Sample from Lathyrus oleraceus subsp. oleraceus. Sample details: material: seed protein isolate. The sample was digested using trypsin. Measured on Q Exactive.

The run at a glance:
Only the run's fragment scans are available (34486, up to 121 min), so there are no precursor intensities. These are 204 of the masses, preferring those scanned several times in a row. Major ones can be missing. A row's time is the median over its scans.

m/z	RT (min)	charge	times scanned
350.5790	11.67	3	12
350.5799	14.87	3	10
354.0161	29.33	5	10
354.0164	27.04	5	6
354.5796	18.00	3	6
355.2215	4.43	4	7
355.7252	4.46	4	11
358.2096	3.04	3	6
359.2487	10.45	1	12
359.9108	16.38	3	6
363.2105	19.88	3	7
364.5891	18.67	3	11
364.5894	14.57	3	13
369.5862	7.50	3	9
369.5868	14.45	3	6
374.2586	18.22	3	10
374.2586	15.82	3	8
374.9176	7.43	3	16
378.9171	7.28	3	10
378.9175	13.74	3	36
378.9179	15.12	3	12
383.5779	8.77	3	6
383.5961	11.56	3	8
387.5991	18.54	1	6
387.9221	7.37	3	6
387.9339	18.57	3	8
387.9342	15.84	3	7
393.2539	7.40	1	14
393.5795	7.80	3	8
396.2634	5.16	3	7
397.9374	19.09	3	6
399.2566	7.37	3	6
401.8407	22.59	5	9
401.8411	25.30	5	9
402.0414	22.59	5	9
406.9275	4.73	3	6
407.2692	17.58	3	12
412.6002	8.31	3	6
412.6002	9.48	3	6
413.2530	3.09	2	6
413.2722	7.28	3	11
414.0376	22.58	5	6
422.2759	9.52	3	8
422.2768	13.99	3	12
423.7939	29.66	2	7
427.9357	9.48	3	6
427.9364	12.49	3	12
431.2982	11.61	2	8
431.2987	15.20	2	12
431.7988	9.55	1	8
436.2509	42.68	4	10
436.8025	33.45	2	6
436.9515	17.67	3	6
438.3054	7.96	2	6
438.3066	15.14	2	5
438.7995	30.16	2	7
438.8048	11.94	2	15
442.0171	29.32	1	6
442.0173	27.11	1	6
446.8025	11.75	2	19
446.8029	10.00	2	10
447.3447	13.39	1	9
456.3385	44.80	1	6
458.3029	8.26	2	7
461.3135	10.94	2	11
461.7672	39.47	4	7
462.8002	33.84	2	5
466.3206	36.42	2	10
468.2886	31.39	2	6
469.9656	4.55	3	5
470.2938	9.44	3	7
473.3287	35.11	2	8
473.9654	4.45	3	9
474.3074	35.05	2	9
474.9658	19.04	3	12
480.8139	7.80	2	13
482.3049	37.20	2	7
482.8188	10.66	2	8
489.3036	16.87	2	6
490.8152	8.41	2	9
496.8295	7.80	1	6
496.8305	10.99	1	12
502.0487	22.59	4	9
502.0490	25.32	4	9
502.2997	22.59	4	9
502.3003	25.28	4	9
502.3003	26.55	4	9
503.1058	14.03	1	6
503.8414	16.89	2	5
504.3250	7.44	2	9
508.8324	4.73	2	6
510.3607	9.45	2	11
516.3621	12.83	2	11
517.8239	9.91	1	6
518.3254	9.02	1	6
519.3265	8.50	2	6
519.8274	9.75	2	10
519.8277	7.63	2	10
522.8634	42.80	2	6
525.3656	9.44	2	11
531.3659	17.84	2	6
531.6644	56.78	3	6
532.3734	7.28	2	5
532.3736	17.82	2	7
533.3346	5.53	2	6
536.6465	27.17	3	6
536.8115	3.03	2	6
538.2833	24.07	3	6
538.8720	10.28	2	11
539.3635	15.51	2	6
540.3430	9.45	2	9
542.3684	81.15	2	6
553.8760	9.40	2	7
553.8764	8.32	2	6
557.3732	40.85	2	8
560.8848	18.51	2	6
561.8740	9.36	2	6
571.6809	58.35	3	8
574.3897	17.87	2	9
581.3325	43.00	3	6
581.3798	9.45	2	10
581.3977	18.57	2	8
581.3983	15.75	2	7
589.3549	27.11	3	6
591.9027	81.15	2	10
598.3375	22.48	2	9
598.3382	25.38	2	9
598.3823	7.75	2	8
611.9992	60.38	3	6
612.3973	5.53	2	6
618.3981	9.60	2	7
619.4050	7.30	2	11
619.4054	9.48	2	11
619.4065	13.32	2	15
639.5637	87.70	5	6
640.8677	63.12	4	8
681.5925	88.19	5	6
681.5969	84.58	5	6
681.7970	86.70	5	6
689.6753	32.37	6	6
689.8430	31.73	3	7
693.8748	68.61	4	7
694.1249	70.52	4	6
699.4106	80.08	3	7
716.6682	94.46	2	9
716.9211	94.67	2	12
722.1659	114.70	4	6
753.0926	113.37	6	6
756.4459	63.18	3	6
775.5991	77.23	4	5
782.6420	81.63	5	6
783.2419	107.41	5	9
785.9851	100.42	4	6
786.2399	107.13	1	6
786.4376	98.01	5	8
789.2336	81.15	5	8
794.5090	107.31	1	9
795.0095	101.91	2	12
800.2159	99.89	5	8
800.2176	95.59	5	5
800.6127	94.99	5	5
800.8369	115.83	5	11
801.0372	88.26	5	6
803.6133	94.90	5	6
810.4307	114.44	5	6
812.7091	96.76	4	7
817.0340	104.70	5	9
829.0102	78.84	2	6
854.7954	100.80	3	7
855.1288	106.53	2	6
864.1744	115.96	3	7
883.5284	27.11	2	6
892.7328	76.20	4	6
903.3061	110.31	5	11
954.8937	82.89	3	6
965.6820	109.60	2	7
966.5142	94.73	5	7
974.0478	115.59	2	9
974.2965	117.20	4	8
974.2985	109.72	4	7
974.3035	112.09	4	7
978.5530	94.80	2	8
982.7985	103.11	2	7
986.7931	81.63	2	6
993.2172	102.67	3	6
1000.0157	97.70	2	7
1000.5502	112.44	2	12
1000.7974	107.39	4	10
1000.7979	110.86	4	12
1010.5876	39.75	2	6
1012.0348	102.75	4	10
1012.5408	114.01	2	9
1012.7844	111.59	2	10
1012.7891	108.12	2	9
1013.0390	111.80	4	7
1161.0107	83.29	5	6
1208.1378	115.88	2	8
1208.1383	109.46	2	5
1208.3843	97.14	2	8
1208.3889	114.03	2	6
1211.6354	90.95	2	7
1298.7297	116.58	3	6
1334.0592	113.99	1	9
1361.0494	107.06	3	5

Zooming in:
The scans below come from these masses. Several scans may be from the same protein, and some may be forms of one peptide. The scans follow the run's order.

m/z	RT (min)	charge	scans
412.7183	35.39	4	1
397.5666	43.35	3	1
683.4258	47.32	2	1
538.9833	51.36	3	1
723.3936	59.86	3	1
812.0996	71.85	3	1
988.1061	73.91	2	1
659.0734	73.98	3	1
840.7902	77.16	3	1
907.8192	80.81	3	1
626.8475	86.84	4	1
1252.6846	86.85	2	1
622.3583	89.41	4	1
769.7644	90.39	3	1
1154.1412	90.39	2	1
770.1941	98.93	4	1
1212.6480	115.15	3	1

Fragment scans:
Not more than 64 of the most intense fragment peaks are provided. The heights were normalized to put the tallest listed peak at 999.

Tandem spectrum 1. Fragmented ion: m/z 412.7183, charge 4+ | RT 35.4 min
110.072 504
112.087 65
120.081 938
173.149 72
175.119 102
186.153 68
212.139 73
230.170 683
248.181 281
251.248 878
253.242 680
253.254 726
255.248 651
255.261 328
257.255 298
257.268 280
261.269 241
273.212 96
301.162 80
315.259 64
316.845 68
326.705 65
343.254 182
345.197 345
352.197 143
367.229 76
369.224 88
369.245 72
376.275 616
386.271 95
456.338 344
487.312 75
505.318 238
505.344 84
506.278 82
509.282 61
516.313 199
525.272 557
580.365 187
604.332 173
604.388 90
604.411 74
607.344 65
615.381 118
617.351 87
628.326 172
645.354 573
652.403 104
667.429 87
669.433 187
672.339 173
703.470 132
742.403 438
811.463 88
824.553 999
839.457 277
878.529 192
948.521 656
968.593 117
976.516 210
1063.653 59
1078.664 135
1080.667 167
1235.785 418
Peak annotations: 376.275 y1 +K[+229.1629]; 525.272 y2 +C[+45.9877]; 672.339 y3 +F; 345.197 b1 +[+229.1629]-N[+0.9840]; 645.354 b4 +GSR; 742.403 b5 +P; 839.457 b6 +P; 976.516 b7 +H; 628.326 b4-NH3; 811.463 a6; 948.521 a7; 301.162 internal-GSR; 110.072 imm. H; 112.087 imm. R-NH3; 120.081 imm. F; 230.170 cleaved tag
Peptide: [+229.1629]-N[+0.9840]GSRPPHFC[+45.9877]K[+229.1629]
Match confidence: 90%
Close rivals: -

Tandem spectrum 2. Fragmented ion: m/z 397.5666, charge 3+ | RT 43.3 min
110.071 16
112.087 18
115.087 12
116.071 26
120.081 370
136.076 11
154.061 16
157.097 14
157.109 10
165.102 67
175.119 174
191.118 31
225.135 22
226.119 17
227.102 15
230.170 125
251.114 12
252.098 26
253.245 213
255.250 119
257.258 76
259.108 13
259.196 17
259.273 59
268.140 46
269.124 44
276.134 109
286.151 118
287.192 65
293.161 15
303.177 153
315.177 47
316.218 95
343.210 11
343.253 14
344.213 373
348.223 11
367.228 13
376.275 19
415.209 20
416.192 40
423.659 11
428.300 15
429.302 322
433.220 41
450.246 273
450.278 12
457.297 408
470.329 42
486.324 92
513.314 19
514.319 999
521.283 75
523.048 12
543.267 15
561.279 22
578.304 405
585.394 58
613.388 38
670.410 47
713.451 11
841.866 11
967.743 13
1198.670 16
Peak annotations: 175.119 y1 +R; 303.177 y2 +Q; 450.246 y3 +F; 521.283 y4 +A; 578.304 y5 +G; 287.192 b1 +(tmt)-G; 344.213 b2 +G; 457.297 b3 +L; 514.319 b4 +G; 613.388 b5 +V; 670.410 b6 +G; 157.109 y1-H2O; 286.151 y2-NH3; 433.220 y3-NH3; 561.279 y5-NH3; 259.196 a1; 316.218 a2; 429.302 a3; 486.324 a4; 585.394 a5; 157.097 internal-GV; 276.134 internal-FQ; 112.087 imm. R-NH3; 120.081 imm. F; 230.170 cleaved tag
Peptide: (tmt)-GGLGVGAFQR
Match confidence: 99%
Close rivals: -

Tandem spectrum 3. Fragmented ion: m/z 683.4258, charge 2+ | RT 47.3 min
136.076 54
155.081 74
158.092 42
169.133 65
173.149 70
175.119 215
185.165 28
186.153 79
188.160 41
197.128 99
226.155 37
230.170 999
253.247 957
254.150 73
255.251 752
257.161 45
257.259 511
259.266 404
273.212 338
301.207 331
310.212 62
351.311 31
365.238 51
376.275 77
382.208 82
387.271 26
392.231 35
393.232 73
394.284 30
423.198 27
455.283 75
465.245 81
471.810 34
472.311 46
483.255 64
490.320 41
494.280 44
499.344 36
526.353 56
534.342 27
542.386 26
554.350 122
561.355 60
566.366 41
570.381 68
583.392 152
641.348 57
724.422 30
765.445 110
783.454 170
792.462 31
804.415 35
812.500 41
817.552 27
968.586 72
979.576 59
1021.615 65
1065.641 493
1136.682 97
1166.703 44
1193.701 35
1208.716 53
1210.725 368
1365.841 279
Peak annotations: 175.119 y1 +R; 387.271 y3 +IV; 583.392 y5 +PV; 812.500 y7 +QT; 968.586 y9 +GV; 1065.641 y10 +P; 301.207 b1 +(tmt)-A; 455.283 b3 +PG; 554.350 b4 +V; 783.454 b6 +QT; 979.576 b8 +PV; 158.092 y1-NH3; 257.161 y2-NH3; 566.366 y5-NH3; 765.445 b6-H2O; 273.212 a1; 526.353 a4; 1365.841 prec; 254.150 internal-PGV; 310.212 internal-PVI; 382.208 internal-PGVQ; 483.255 internal-PGVQT; 230.170 cleaved tag
Peptide: (tmt)-APGVQTPVIVR
Match confidence: 99%
Close rivals: -

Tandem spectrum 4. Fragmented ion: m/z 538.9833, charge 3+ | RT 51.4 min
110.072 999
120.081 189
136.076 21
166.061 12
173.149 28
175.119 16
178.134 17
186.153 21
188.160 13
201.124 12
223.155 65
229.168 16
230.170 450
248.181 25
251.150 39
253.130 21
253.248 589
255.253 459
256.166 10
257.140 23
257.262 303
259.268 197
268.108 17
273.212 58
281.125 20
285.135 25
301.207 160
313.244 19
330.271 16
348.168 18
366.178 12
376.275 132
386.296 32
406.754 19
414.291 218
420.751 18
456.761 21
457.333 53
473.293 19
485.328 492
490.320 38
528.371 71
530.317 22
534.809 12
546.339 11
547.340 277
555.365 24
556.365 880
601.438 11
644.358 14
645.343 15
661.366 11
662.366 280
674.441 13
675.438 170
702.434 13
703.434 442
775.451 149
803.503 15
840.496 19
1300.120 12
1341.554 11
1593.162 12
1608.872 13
Peak annotations: 376.275 y1 +K(tmt); 490.320 y2 +N; 547.340 y3 +G; 662.366 y4 +D; 775.451 y5 +L; 456.761 y6^2 +H; 301.207 b1 +(tmt)-A; 414.291 b2 +L; 485.328 b3 +A; 556.365 b4 +A; 703.434 b5 +F; 840.496 b6 +H; 420.751 b6^2; 534.809 b8^2 +LD; 473.293 y2-NH3; 530.317 y3-NH3; 644.358 y4-H2O; 645.343 y4-NH3; 273.212 a1; 386.296 a2; 457.333 a3; 528.371 a4; 675.438 a5; 223.155 internal-HL-CO; 251.150 internal-HL; 256.166 internal-LAA; 257.140 internal-FH-CO; 285.135 internal-FH; 366.178 internal-HLD; 110.072 imm. H; 120.081 imm. F; 230.170 cleaved tag
Peptide: (tmt)-ALAAFHLDGNK(tmt)
Match confidence: 99%
Close rivals: -

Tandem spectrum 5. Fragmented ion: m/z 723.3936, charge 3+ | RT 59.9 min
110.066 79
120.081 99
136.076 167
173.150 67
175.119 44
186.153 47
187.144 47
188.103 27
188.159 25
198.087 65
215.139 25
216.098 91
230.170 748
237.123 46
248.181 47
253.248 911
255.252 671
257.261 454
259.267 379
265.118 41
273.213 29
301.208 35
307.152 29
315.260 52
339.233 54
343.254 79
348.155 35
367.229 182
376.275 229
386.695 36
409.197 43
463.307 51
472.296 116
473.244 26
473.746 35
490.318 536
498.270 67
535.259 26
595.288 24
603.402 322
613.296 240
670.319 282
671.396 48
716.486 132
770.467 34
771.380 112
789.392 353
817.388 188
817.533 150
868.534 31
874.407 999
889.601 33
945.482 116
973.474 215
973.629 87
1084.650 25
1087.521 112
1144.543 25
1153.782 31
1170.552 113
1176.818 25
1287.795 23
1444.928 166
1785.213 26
Peak annotations: 376.275 y1 +K(tmt); 490.318 y2 +N; 603.402 y3 +I; 716.486 y4 +L; 817.533 y5 +T; 367.229 b1 +(tmt)-H; 498.270 b2 +M; 613.296 b3 +D; 307.152 b3^2; 670.319 b4 +G; 817.388 b5 +F; 409.197 b5^2; 874.407 b6 +G; 973.474 b7 +V; 1087.521 b8 +N; 595.288 b3-H2O; 535.259 b8-H2O^2; 1170.552 b9-H2O; 339.233 a1; 789.392 a5; 945.482 a7; 187.144 internal-TL-CO; 188.103 internal-NT-CO; 198.087 internal-NT-H2O; 215.139 internal-TL; 216.098 internal-NT; 237.123 internal-TY-CO; 265.118 internal-TY; 120.081 imm. F; 136.076 imm. Y; 230.170 cleaved tag
Peptide: (tmt)-HMDGFGVNTYTLINK(tmt)
Match confidence: 99%
Close rivals: -

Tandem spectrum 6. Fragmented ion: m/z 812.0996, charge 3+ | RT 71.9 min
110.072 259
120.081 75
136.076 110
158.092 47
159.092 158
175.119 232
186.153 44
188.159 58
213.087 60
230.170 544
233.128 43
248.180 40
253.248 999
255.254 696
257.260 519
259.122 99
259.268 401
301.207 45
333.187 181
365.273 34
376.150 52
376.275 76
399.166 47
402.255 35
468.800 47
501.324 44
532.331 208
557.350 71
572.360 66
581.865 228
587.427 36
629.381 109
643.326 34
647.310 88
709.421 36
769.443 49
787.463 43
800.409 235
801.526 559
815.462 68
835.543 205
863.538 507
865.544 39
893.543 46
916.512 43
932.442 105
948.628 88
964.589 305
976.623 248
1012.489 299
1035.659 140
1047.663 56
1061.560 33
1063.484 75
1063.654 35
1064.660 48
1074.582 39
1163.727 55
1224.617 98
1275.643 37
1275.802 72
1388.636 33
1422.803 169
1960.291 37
Peak annotations: 175.119 y1 +R; 800.409 y5; 1012.489 y7 +PD; 863.538 b3 +(tmt)-FK(tmt)E; 976.623 b4 +L; 1047.663 b5 +A; 1422.803 b8 +PYD; 158.092 y1-NH3; 835.543 a3; 948.628 a4; 376.150 internal-PYD; 399.166 internal-PDW; 120.081 imm. F; 136.076 imm. Y; 159.092 imm. W; 230.170 cleaved tag
Peptide: (tmt)-FK(tmt)ELAPYDPDWYYIR
Match confidence: 90%
Close rivals: -
Likely also present: (tmt)-ATVAGWTASHYATQLTVDGTR/3 at m/z 812.42, with 333.187 y3; 402.255 b2; 501.324 b3; 572.360 b4; 629.381 b5; 815.462 b6; 916.512 b7; 1061.560 y10; 1074.582 b9; 1224.617 y11

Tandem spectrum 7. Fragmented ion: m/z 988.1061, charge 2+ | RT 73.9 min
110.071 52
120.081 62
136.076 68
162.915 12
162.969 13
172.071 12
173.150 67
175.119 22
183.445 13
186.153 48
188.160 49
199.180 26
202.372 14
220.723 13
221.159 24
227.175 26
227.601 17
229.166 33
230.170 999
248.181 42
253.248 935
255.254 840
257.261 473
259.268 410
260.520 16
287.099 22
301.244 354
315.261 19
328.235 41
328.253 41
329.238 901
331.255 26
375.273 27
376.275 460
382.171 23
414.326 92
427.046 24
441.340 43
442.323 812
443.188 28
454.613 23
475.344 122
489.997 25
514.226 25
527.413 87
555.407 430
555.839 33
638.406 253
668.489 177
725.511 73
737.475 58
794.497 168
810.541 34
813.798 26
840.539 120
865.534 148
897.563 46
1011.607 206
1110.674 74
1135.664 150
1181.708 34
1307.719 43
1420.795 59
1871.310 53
Peak annotations: 376.275 y1 +K(tmt); 475.344 y2 +V; 638.406 y3 +Y; 737.475 y4 +V; 794.497 y5 +G; 865.534 y6 +A; 1135.664 y9 +GNV; 1307.719 y11 +GD; 1420.795 y12 +L; 329.238 b1 +(tmt)-V; 442.323 b2 +I; 555.407 b3 +I; 668.489 b4 +L; 725.511 b5 +G; 840.539 b6 +D; 897.563 b7 +G; 1011.607 b8 +N; 1110.674 b9 +V; 1181.708 b10 +A; 301.244 a1; 414.326 a2; 527.413 a3; 172.071 internal-GN; 199.180 internal-II-CO; 227.175 internal-II; 287.099 internal-DGN; 136.076 imm. Y; 230.170 cleaved tag
Peptide: (tmt)-VIILGDGNVAGVYVK(tmt)
Match confidence: 99%
Close rivals: -

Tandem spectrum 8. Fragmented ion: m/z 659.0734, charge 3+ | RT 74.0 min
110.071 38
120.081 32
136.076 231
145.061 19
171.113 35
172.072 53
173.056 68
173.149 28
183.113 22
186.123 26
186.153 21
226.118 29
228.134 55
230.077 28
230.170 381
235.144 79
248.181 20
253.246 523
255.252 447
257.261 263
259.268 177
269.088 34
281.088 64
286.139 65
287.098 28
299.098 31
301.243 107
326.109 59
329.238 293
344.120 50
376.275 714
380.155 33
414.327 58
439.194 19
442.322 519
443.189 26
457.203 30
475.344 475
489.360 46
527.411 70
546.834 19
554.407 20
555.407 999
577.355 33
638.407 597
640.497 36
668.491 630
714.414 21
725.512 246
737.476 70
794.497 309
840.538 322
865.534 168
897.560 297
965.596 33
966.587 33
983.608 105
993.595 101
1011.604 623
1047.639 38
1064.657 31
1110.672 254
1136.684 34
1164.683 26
The same neutral mass as scan 7, in a different charge state and at about the same time. The peaks in common include that scan's b8, b9, y1, y2, y3, y4, y5 and y6.
Peak annotations: 376.275 y1 +K(tmt); 475.344 y2 +V; 638.407 y3 +Y; 737.476 y4 +V; 794.497 y5 +G; 865.534 y6 +A; 329.238 b1 +(tmt)-V; 442.322 b2 +I; 555.407 b3 +I; 668.491 b4 +L; 725.512 b5 +G; 840.538 b6 +D; 897.560 b7 +G; 1011.604 b8 +N; 1110.672 b9 +V; 993.595 b8-H2O; 1164.683 b10-NH3; 301.243 a1; 414.327 a2; 527.411 a3; 640.497 a4; 983.608 a8; 145.061 internal-GD-CO; 171.113 internal-LG; 172.072 internal-GN; 173.056 internal-GD; 228.134 internal-VAG; 230.077 internal-GDG; 286.139 internal-LGD; 287.098 internal-DGN; 344.120 internal-GDGN; 136.076 imm. Y; 230.170 cleaved tag
Peptide: (tmt)-VIILGDGNVAGVYVK(tmt)
Match confidence: 99%
Close rivals: -

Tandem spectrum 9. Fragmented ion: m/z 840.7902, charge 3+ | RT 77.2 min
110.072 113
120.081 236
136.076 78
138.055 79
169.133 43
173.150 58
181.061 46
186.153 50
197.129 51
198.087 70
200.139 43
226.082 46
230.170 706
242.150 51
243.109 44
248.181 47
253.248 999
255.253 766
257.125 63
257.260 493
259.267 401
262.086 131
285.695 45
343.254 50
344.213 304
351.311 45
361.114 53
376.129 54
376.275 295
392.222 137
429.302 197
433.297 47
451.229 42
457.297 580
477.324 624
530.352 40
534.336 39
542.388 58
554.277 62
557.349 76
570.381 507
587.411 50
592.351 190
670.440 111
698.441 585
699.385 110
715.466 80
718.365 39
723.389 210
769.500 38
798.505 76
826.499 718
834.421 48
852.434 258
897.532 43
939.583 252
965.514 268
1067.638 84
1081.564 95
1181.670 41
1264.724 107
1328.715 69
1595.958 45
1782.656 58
Peak annotations: 376.275 y1 +K(tmt); 477.324 y2 +T; 592.351 y3 +D; 723.389 y4 +M; 852.434 y5 +E; 965.514 y6 +I; 344.213 b1 +(tmt)-N; 457.297 b2 +I; 570.381 b3 +L; 698.441 b4 +Q; 826.499 b5 +Q; 939.583 b6 +L; 1067.638 b7 +Q; 1328.715 b9 +NM(ox); 834.421 y5-H2O; 718.365 y10-H2O^2; 1264.724 b9-CH4SO; 429.302 a2; 542.388 a3; 670.440 a4; 798.505 a5; 242.150 internal-LQ; 243.109 internal-QN; 257.125 internal-QQ; 262.086 internal-NM(ox); 376.129 internal-NM(ox)N; 230.170 cleaved tag
Peptide: (tmt)-NILQQLQNM(ox)NIIEMDTK(tmt)
Match confidence: 99%
Close rivals: -

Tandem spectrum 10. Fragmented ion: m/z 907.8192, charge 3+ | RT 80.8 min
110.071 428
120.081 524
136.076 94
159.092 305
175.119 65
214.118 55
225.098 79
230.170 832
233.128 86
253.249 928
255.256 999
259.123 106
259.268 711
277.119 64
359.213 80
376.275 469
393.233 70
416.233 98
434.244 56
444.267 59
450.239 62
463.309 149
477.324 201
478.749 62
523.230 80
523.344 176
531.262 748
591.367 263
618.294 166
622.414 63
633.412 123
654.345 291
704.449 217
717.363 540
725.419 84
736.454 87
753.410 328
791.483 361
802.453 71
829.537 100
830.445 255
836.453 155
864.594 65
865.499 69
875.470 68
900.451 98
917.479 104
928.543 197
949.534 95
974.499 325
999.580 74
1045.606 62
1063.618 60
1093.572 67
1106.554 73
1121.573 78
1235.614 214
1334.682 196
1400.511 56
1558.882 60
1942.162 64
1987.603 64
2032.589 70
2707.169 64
Peak annotations: 376.275 y1 +K(tmt); 523.344 y2 +F; 622.414 y3 +V; 736.454 y5 +GG; 865.499 y6 +E; 393.233 b1 +(tmt)-Y; 654.345 b3 +FN; 753.410 b4 +V; 900.451 b5 +M(ox); 836.453 b5-CH4SO; 949.534 b6-CH4SO; 725.419 a4; 120.081 imm. F; 136.076 imm. Y; 230.170 cleaved tag
Peptide: (tmt)-YFNVM(ox)ILGPTQSPYEGGVFK(tmt)
Match confidence: 90%
Close rivals: -

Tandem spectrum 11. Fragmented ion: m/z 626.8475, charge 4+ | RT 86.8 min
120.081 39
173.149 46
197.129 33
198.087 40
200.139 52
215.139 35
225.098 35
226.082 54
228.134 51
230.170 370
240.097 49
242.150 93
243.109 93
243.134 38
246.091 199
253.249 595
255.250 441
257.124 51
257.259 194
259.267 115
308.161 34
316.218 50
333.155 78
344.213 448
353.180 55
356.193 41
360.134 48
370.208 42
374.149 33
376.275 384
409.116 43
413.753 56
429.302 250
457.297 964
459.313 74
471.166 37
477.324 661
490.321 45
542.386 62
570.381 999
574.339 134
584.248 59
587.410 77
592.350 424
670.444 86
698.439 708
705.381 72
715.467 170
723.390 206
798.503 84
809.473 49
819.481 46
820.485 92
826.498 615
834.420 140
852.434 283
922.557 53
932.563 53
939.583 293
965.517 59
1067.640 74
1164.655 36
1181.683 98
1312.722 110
Compared with scan 9, the neutral mass is about 15.99 Da lighter. The peaks in common include that scan's b6, b7, y1, y2, y3, y4, y5 and y6. Shifted by that mass: that scan's b9 to 1312.722.
Peak annotations: 376.275 y1 +K(tmt); 477.324 y2 +T; 592.350 y3 +D; 723.390 y4 +M; 852.434 y5 +E; 965.517 y6 +I; 344.213 b1 +(tmt)-N; 457.297 b2 +I; 570.381 b3 +L; 698.439 b4 +Q; 826.498 b5 +Q; 939.583 b6 +L; 1067.640 b7 +Q; 1181.683 b8 +N; 1312.722 b9 +M; 459.313 y2-H2O; 574.339 y3-H2O; 705.381 y4-H2O; 834.420 y5-H2O; 809.473 b5-NH3; 922.557 b6-NH3; 1164.655 b8-NH3; 316.218 a1; 429.302 a2; 542.386 a3; 670.444 a4; 798.503 a5; 200.139 internal-NI-CO; 215.139 internal-IE-CO; 228.134 internal-NI; 242.150 internal-LQ; 243.109 internal-QN; 243.134 internal-IE; 246.091 internal-NM; 257.124 internal-QQ; 356.193 internal-LQN; 360.134 internal-NMN; 370.208 internal-LQQ; 374.149 internal-QNM; 230.170 cleaved tag
Peptide: (tmt)-NILQQLQNMNIIEMDTK(tmt)
Match confidence: 99%
Close rivals: -

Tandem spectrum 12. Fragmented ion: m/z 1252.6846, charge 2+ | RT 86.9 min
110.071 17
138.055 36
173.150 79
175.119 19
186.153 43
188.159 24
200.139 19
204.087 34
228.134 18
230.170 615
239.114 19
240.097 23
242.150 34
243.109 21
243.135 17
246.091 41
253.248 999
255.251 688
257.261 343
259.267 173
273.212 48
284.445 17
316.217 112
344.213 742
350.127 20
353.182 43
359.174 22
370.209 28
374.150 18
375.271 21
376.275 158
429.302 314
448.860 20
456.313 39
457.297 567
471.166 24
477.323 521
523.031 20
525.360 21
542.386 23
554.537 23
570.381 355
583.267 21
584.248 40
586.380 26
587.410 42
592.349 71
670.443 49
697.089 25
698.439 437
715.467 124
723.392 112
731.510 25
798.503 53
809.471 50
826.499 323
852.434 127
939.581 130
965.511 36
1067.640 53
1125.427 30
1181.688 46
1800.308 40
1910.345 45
Same neutral mass as scan 11, in a different charge state and at about the same time. Recurring here: scan 11's b7, b8, y1, y2, y3, y4, y5 and y6.
Peak annotations: 376.275 y1 +K(tmt); 477.323 y2 +T; 592.349 y3 +D; 723.392 y4 +M; 852.434 y5 +E; 965.511 y6 +I; 344.213 b1 +(tmt)-N; 457.297 b2 +I; 570.381 b3 +L; 698.439 b4 +Q; 826.499 b5 +Q; 939.581 b6 +L; 1067.640 b7 +Q; 1181.688 b8 +N; 809.471 b5-NH3; 316.217 a1; 429.302 a2; 542.386 a3; 670.443 a4; 798.503 a5; 200.139 internal-NI-CO; 228.134 internal-NI; 242.150 internal-LQ; 243.109 internal-QN; 243.135 internal-IE; 246.091 internal-NM; 359.174 internal-MNI; 370.209 internal-LQQ; 374.150 internal-QNM; 230.170 cleaved tag
Peptide: (tmt)-NILQQLQNMNIIEMDTK(tmt)
Match confidence: 99%
Close rivals: -

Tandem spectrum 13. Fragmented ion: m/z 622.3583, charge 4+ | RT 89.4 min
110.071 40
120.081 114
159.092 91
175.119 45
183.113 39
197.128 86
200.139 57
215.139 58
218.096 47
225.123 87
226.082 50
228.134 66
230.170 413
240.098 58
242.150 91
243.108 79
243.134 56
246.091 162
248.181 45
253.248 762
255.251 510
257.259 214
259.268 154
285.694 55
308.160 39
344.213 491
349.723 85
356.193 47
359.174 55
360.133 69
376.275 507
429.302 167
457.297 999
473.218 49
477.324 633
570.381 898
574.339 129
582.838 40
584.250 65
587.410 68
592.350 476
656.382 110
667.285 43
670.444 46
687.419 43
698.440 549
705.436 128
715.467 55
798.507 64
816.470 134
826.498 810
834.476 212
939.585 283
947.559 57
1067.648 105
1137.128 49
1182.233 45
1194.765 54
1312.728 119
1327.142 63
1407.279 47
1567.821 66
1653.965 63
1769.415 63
Peak annotations: 376.275 y1 +K(tmt); 477.324 y2 +T; 592.350 y3 +D; 705.436 y4 +L; 834.476 y5 +E; 947.559 y6 +I; 344.213 b1 +(tmt)-N; 457.297 b2 +I; 570.381 b3 +L; 698.440 b4 +Q; 826.498 b5 +Q; 939.585 b6 +L; 1067.648 b7 +Q; 1312.728 b9 +NM; 574.339 y3-H2O; 687.419 y4-H2O; 816.470 y5-H2O; 429.302 a2; 670.444 a4; 798.507 a5; 200.139 internal-NL-CO; 215.139 internal-IE-CO; 218.096 internal-NM-CO; 225.123 internal-IE-H2O; 228.134 internal-NL; 242.150 internal-LQ; 243.108 internal-QN; 243.134 internal-IE; 246.091 internal-NM; 356.193 internal-LQN; 359.174 internal-MNL; 360.133 internal-NMN; 473.218 internal-NMNL; 230.170 cleaved tag
Peptide: (tmt)-NILQQLQNMNLIELDTK(tmt)
Match confidence: 99%
Close rivals: -

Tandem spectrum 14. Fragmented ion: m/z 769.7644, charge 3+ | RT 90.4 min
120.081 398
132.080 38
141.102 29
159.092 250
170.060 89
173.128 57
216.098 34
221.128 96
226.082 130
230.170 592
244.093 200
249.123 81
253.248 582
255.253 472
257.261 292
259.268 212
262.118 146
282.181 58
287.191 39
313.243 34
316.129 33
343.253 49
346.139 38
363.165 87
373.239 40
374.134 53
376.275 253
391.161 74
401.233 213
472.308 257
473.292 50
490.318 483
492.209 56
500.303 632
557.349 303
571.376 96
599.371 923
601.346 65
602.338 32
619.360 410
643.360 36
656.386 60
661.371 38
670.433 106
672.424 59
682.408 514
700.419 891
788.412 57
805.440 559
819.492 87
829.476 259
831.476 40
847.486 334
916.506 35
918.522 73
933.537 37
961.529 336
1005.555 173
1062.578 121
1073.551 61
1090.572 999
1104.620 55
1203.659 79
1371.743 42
Peak annotations: 376.275 y1 +K(tmt); 490.318 y2 +N; 619.360 y3 +E; 805.440 y4 +W; 918.522 y5 +I; 1005.555 y6 +S; 1104.620 y7 +V; 287.191 b1 +(tmt)-G; 401.233 b2 +N; 500.303 b3 +V; 599.371 b4 +V; 700.419 b5 +T; 847.486 b6 +F; 961.529 b7 +N; 1090.572 b8 +E; 1203.659 b9 +L; 473.292 y2-NH3; 601.346 y3-H2O; 602.338 y3-NH3; 788.412 y4-NH3; 682.408 b5-H2O; 829.476 b6-H2O; 1073.551 b8-NH3; 1371.743 b11-H2O; 373.239 a2; 472.308 a3; 571.376 a4; 672.424 a5; 819.492 a6; 933.537 a7; 1062.578 a8; 216.098 internal-NE-CO; 221.128 internal-TF-CO; 226.082 internal-NE-H2O; 244.093 internal-NE; 249.123 internal-TF; 262.118 internal-FN; 316.129 internal-WE; 363.165 internal-TFN; 391.161 internal-FNE; 492.209 internal-TFNE; 120.081 imm. F; 159.092 imm. W; 230.170 cleaved tag
Peptide: (tmt)-GNVVTFNELVSIWENK(tmt)
Match confidence: 99%
Close rivals: -

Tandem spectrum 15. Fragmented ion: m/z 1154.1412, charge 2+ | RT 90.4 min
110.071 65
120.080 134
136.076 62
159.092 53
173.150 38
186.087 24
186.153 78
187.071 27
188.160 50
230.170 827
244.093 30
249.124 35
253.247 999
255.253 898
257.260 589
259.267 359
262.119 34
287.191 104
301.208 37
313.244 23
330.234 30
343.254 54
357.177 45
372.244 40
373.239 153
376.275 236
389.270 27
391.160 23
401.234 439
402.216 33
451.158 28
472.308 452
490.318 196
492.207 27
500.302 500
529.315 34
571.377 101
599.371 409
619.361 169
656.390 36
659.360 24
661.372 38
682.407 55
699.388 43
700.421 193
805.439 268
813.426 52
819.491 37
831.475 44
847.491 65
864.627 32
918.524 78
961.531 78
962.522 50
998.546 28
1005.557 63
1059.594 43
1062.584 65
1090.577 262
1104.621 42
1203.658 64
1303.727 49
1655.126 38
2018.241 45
The same neutral mass as scan 14, at another charge and at about the same time. The peaks in common include scan 14's b9, y1, y2, y3, y4, y5, y6 and y7.
Peak annotations: 376.275 y1 +K(tmt); 490.318 y2 +N; 619.361 y3 +E; 805.439 y4 +W; 918.524 y5 +I; 1005.557 y6 +S; 1104.621 y7 +V; 287.191 b1 +(tmt)-G; 401.234 b2 +N; 500.302 b3 +V; 599.371 b4 +V; 700.421 b5 +T; 847.491 b6 +F; 961.531 b7 +N; 1090.577 b8 +E; 1203.658 b9 +L; 682.407 b5-H2O; 373.239 a2; 472.308 a3; 571.377 a4; 819.491 a6; 1062.584 a8; 244.093 internal-NE; 249.124 internal-TF; 262.119 internal-FN; 357.177 internal-NEL; 391.160 internal-FNE; 492.207 internal-TFNE; 120.080 imm. F; 159.092 imm. W; 230.170 cleaved tag
Peptide: (tmt)-GNVVTFNELVSIWENK(tmt)
Match confidence: 99%
Close rivals: -

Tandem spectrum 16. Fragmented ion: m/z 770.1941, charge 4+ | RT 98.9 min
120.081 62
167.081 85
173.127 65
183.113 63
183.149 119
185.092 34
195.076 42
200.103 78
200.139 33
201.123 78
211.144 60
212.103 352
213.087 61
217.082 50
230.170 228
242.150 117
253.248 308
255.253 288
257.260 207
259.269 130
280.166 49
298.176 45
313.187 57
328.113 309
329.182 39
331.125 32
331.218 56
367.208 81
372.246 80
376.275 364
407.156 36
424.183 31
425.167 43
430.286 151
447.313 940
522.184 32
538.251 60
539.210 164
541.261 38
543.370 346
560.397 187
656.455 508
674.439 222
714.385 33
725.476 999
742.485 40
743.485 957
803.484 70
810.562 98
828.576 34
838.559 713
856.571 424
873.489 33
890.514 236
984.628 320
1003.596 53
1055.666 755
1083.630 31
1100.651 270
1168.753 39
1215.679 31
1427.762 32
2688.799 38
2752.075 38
Peak annotations: 376.275 y1 +K(tmt); 447.313 y2 +A; 560.397 y3 +I; 674.439 y4 +N; 803.484 y5 +E; 890.514 y6 +S; 1003.596 y7 +L; 1100.651 y8 +P; 1215.679 y9 +D; 1427.762 y11 +PD; 714.385 y11^2; 331.218 b1 +(tmt)-T; 430.286 b2 +V; 543.370 b3 +L; 656.455 b4 +L; 743.485 b5 +S; 856.571 b6 +I; 984.628 b7 +Q; 1055.666 b8 +A; 1168.753 b9 +L; 873.489 y6-NH3; 1083.630 y8-NH3; 725.476 b5-H2O; 838.559 b6-H2O; 828.576 a6; 173.127 internal-LS-CO; 183.113 internal-LS-H2O; 183.149 internal-PL-CO; 185.092 internal-PD-CO; 200.103 internal-QA; 201.123 internal-LS; 211.144 internal-PL; 212.103 internal-PN; 213.087 internal-PD; 217.082 internal-SE; 242.150 internal-IQ; 280.166 internal-PLS-H2O; 298.176 internal-PLS; 313.187 internal-IQA; 328.113 internal-PDD; 329.182 internal-SIQ; 331.125 internal-SEN; 424.183 internal-PNPD; 425.167 internal-PDDP; 538.251 internal-PDDPL; 539.210 internal-PNPDD; 541.261 internal-PLSEN; 230.170 cleaved tag
Peptide: (tmt)-TVLLSIQALLSAPNPDDPLSENIAK(tmt)
Match confidence: 99%
Close rivals: -

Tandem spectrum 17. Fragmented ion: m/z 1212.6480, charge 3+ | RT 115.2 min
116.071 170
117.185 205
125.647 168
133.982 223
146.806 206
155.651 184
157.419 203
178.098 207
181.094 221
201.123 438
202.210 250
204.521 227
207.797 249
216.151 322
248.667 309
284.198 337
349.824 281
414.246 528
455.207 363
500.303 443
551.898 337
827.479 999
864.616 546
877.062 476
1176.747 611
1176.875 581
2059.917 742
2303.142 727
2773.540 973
Peak annotations: nothing assigned
Peptide: no peptide assigned

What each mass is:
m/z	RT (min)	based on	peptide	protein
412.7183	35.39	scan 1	[+229.1629]-N[+0.9840]GSRPPHFC[+45.9877]K[+229.1629]	Protein component of the small (40S) ribosomal subunit (A0A9D5ATF0)
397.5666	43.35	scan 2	(tmt)-GGLGVGAFQR	Protein component of the small (40S) ribosomal subunit (A0A9D5ATF0)
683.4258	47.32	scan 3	(tmt)-APGVQTPVIVR	Catalase (P25890)
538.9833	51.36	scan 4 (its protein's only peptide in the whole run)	(tmt)-ALAAFHLDGNK(tmt)	Serine hydroxymethyltransferase (A0A9D5H0J0) (rests on one peptide)
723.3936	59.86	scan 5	(tmt)-HMDGFGVNTYTLINK(tmt)	Catalase (P25890)
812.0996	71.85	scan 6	(tmt)-FK(tmt)ELAPYDPDWYYIR	Protein component of the small (40S) ribosomal subunit (A0A9D5ATF0)
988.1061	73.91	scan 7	(tmt)-VIILGDGNVAGVYVK(tmt)	Phenylcoumaran benzylic ether reductase Betv6 (A0A9D5BCX8)
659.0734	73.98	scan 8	(tmt)-VIILGDGNVAGVYVK(tmt)	Phenylcoumaran benzylic ether reductase Betv6 (A0A9D5BCX8)
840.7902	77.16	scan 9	(tmt)-NILQQLQNM(ox)NIIEMDTK(tmt)	a variant or close relative of Protein component of the small (40S) ribosomal subunit (A0A9D5ATF0)
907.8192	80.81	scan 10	(tmt)-YFNVM(ox)ILGPTQSPYEGGVFK(tmt)	E2 ubiquitin-conjugating enzyme (A0A9D4X176)
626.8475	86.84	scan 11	(tmt)-NILQQLQNMNIIEMDTK(tmt)	a variant or close relative of Protein component of the small (40S) ribosomal subunit (A0A9D5ATF0)
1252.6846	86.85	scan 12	(tmt)-NILQQLQNMNIIEMDTK(tmt)	a variant or close relative of Protein component of the small (40S) ribosomal subunit (A0A9D5ATF0)
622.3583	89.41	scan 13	(tmt)-NILQQLQNMNLIELDTK(tmt)	Protein component of the small (40S) ribosomal subunit (A0A9D5ATF0)
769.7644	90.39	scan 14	(tmt)-GNVVTFNELVSIWENK(tmt)	Phenylcoumaran benzylic ether reductase Betv6 (A0A9D5BCX8)
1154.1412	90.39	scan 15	(tmt)-GNVVTFNELVSIWENK(tmt)	Phenylcoumaran benzylic ether reductase Betv6 (A0A9D5BCX8)
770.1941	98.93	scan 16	(tmt)-TVLLSIQALLSAPNPDDPLSENIAK(tmt)	E2 ubiquitin-conjugating enzyme (A0A9D4X176)
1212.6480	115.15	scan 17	unlabelled	-

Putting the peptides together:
- Scans 1, 2, 6, 9, 11, 12 and 13: 5 peptides of Protein component of the small (40S) ribosomal subunit (KIW84_044808, A0A9D5ATF0) or of its close relatives.
- Scans 3 and 5: 2 peptides of Catalase (P25890). These scans cover residues 92-102 and 201-215 of its 494 residues.
- Scans 7, 8, 14 and 15: 2 peptides of Phenylcoumaran benzylic ether reductase Betv6 (KIW84_024590, A0A9D5BCX8). These scans cover residues 176-190 and 218-233 of its 308 residues.
- Scans 10 and 16: 2 peptides of E2 ubiquitin-conjugating enzyme (KIW84_056699, A0A9D4X176). These scans cover residues 36-55 and 105-129 of its 153 residues.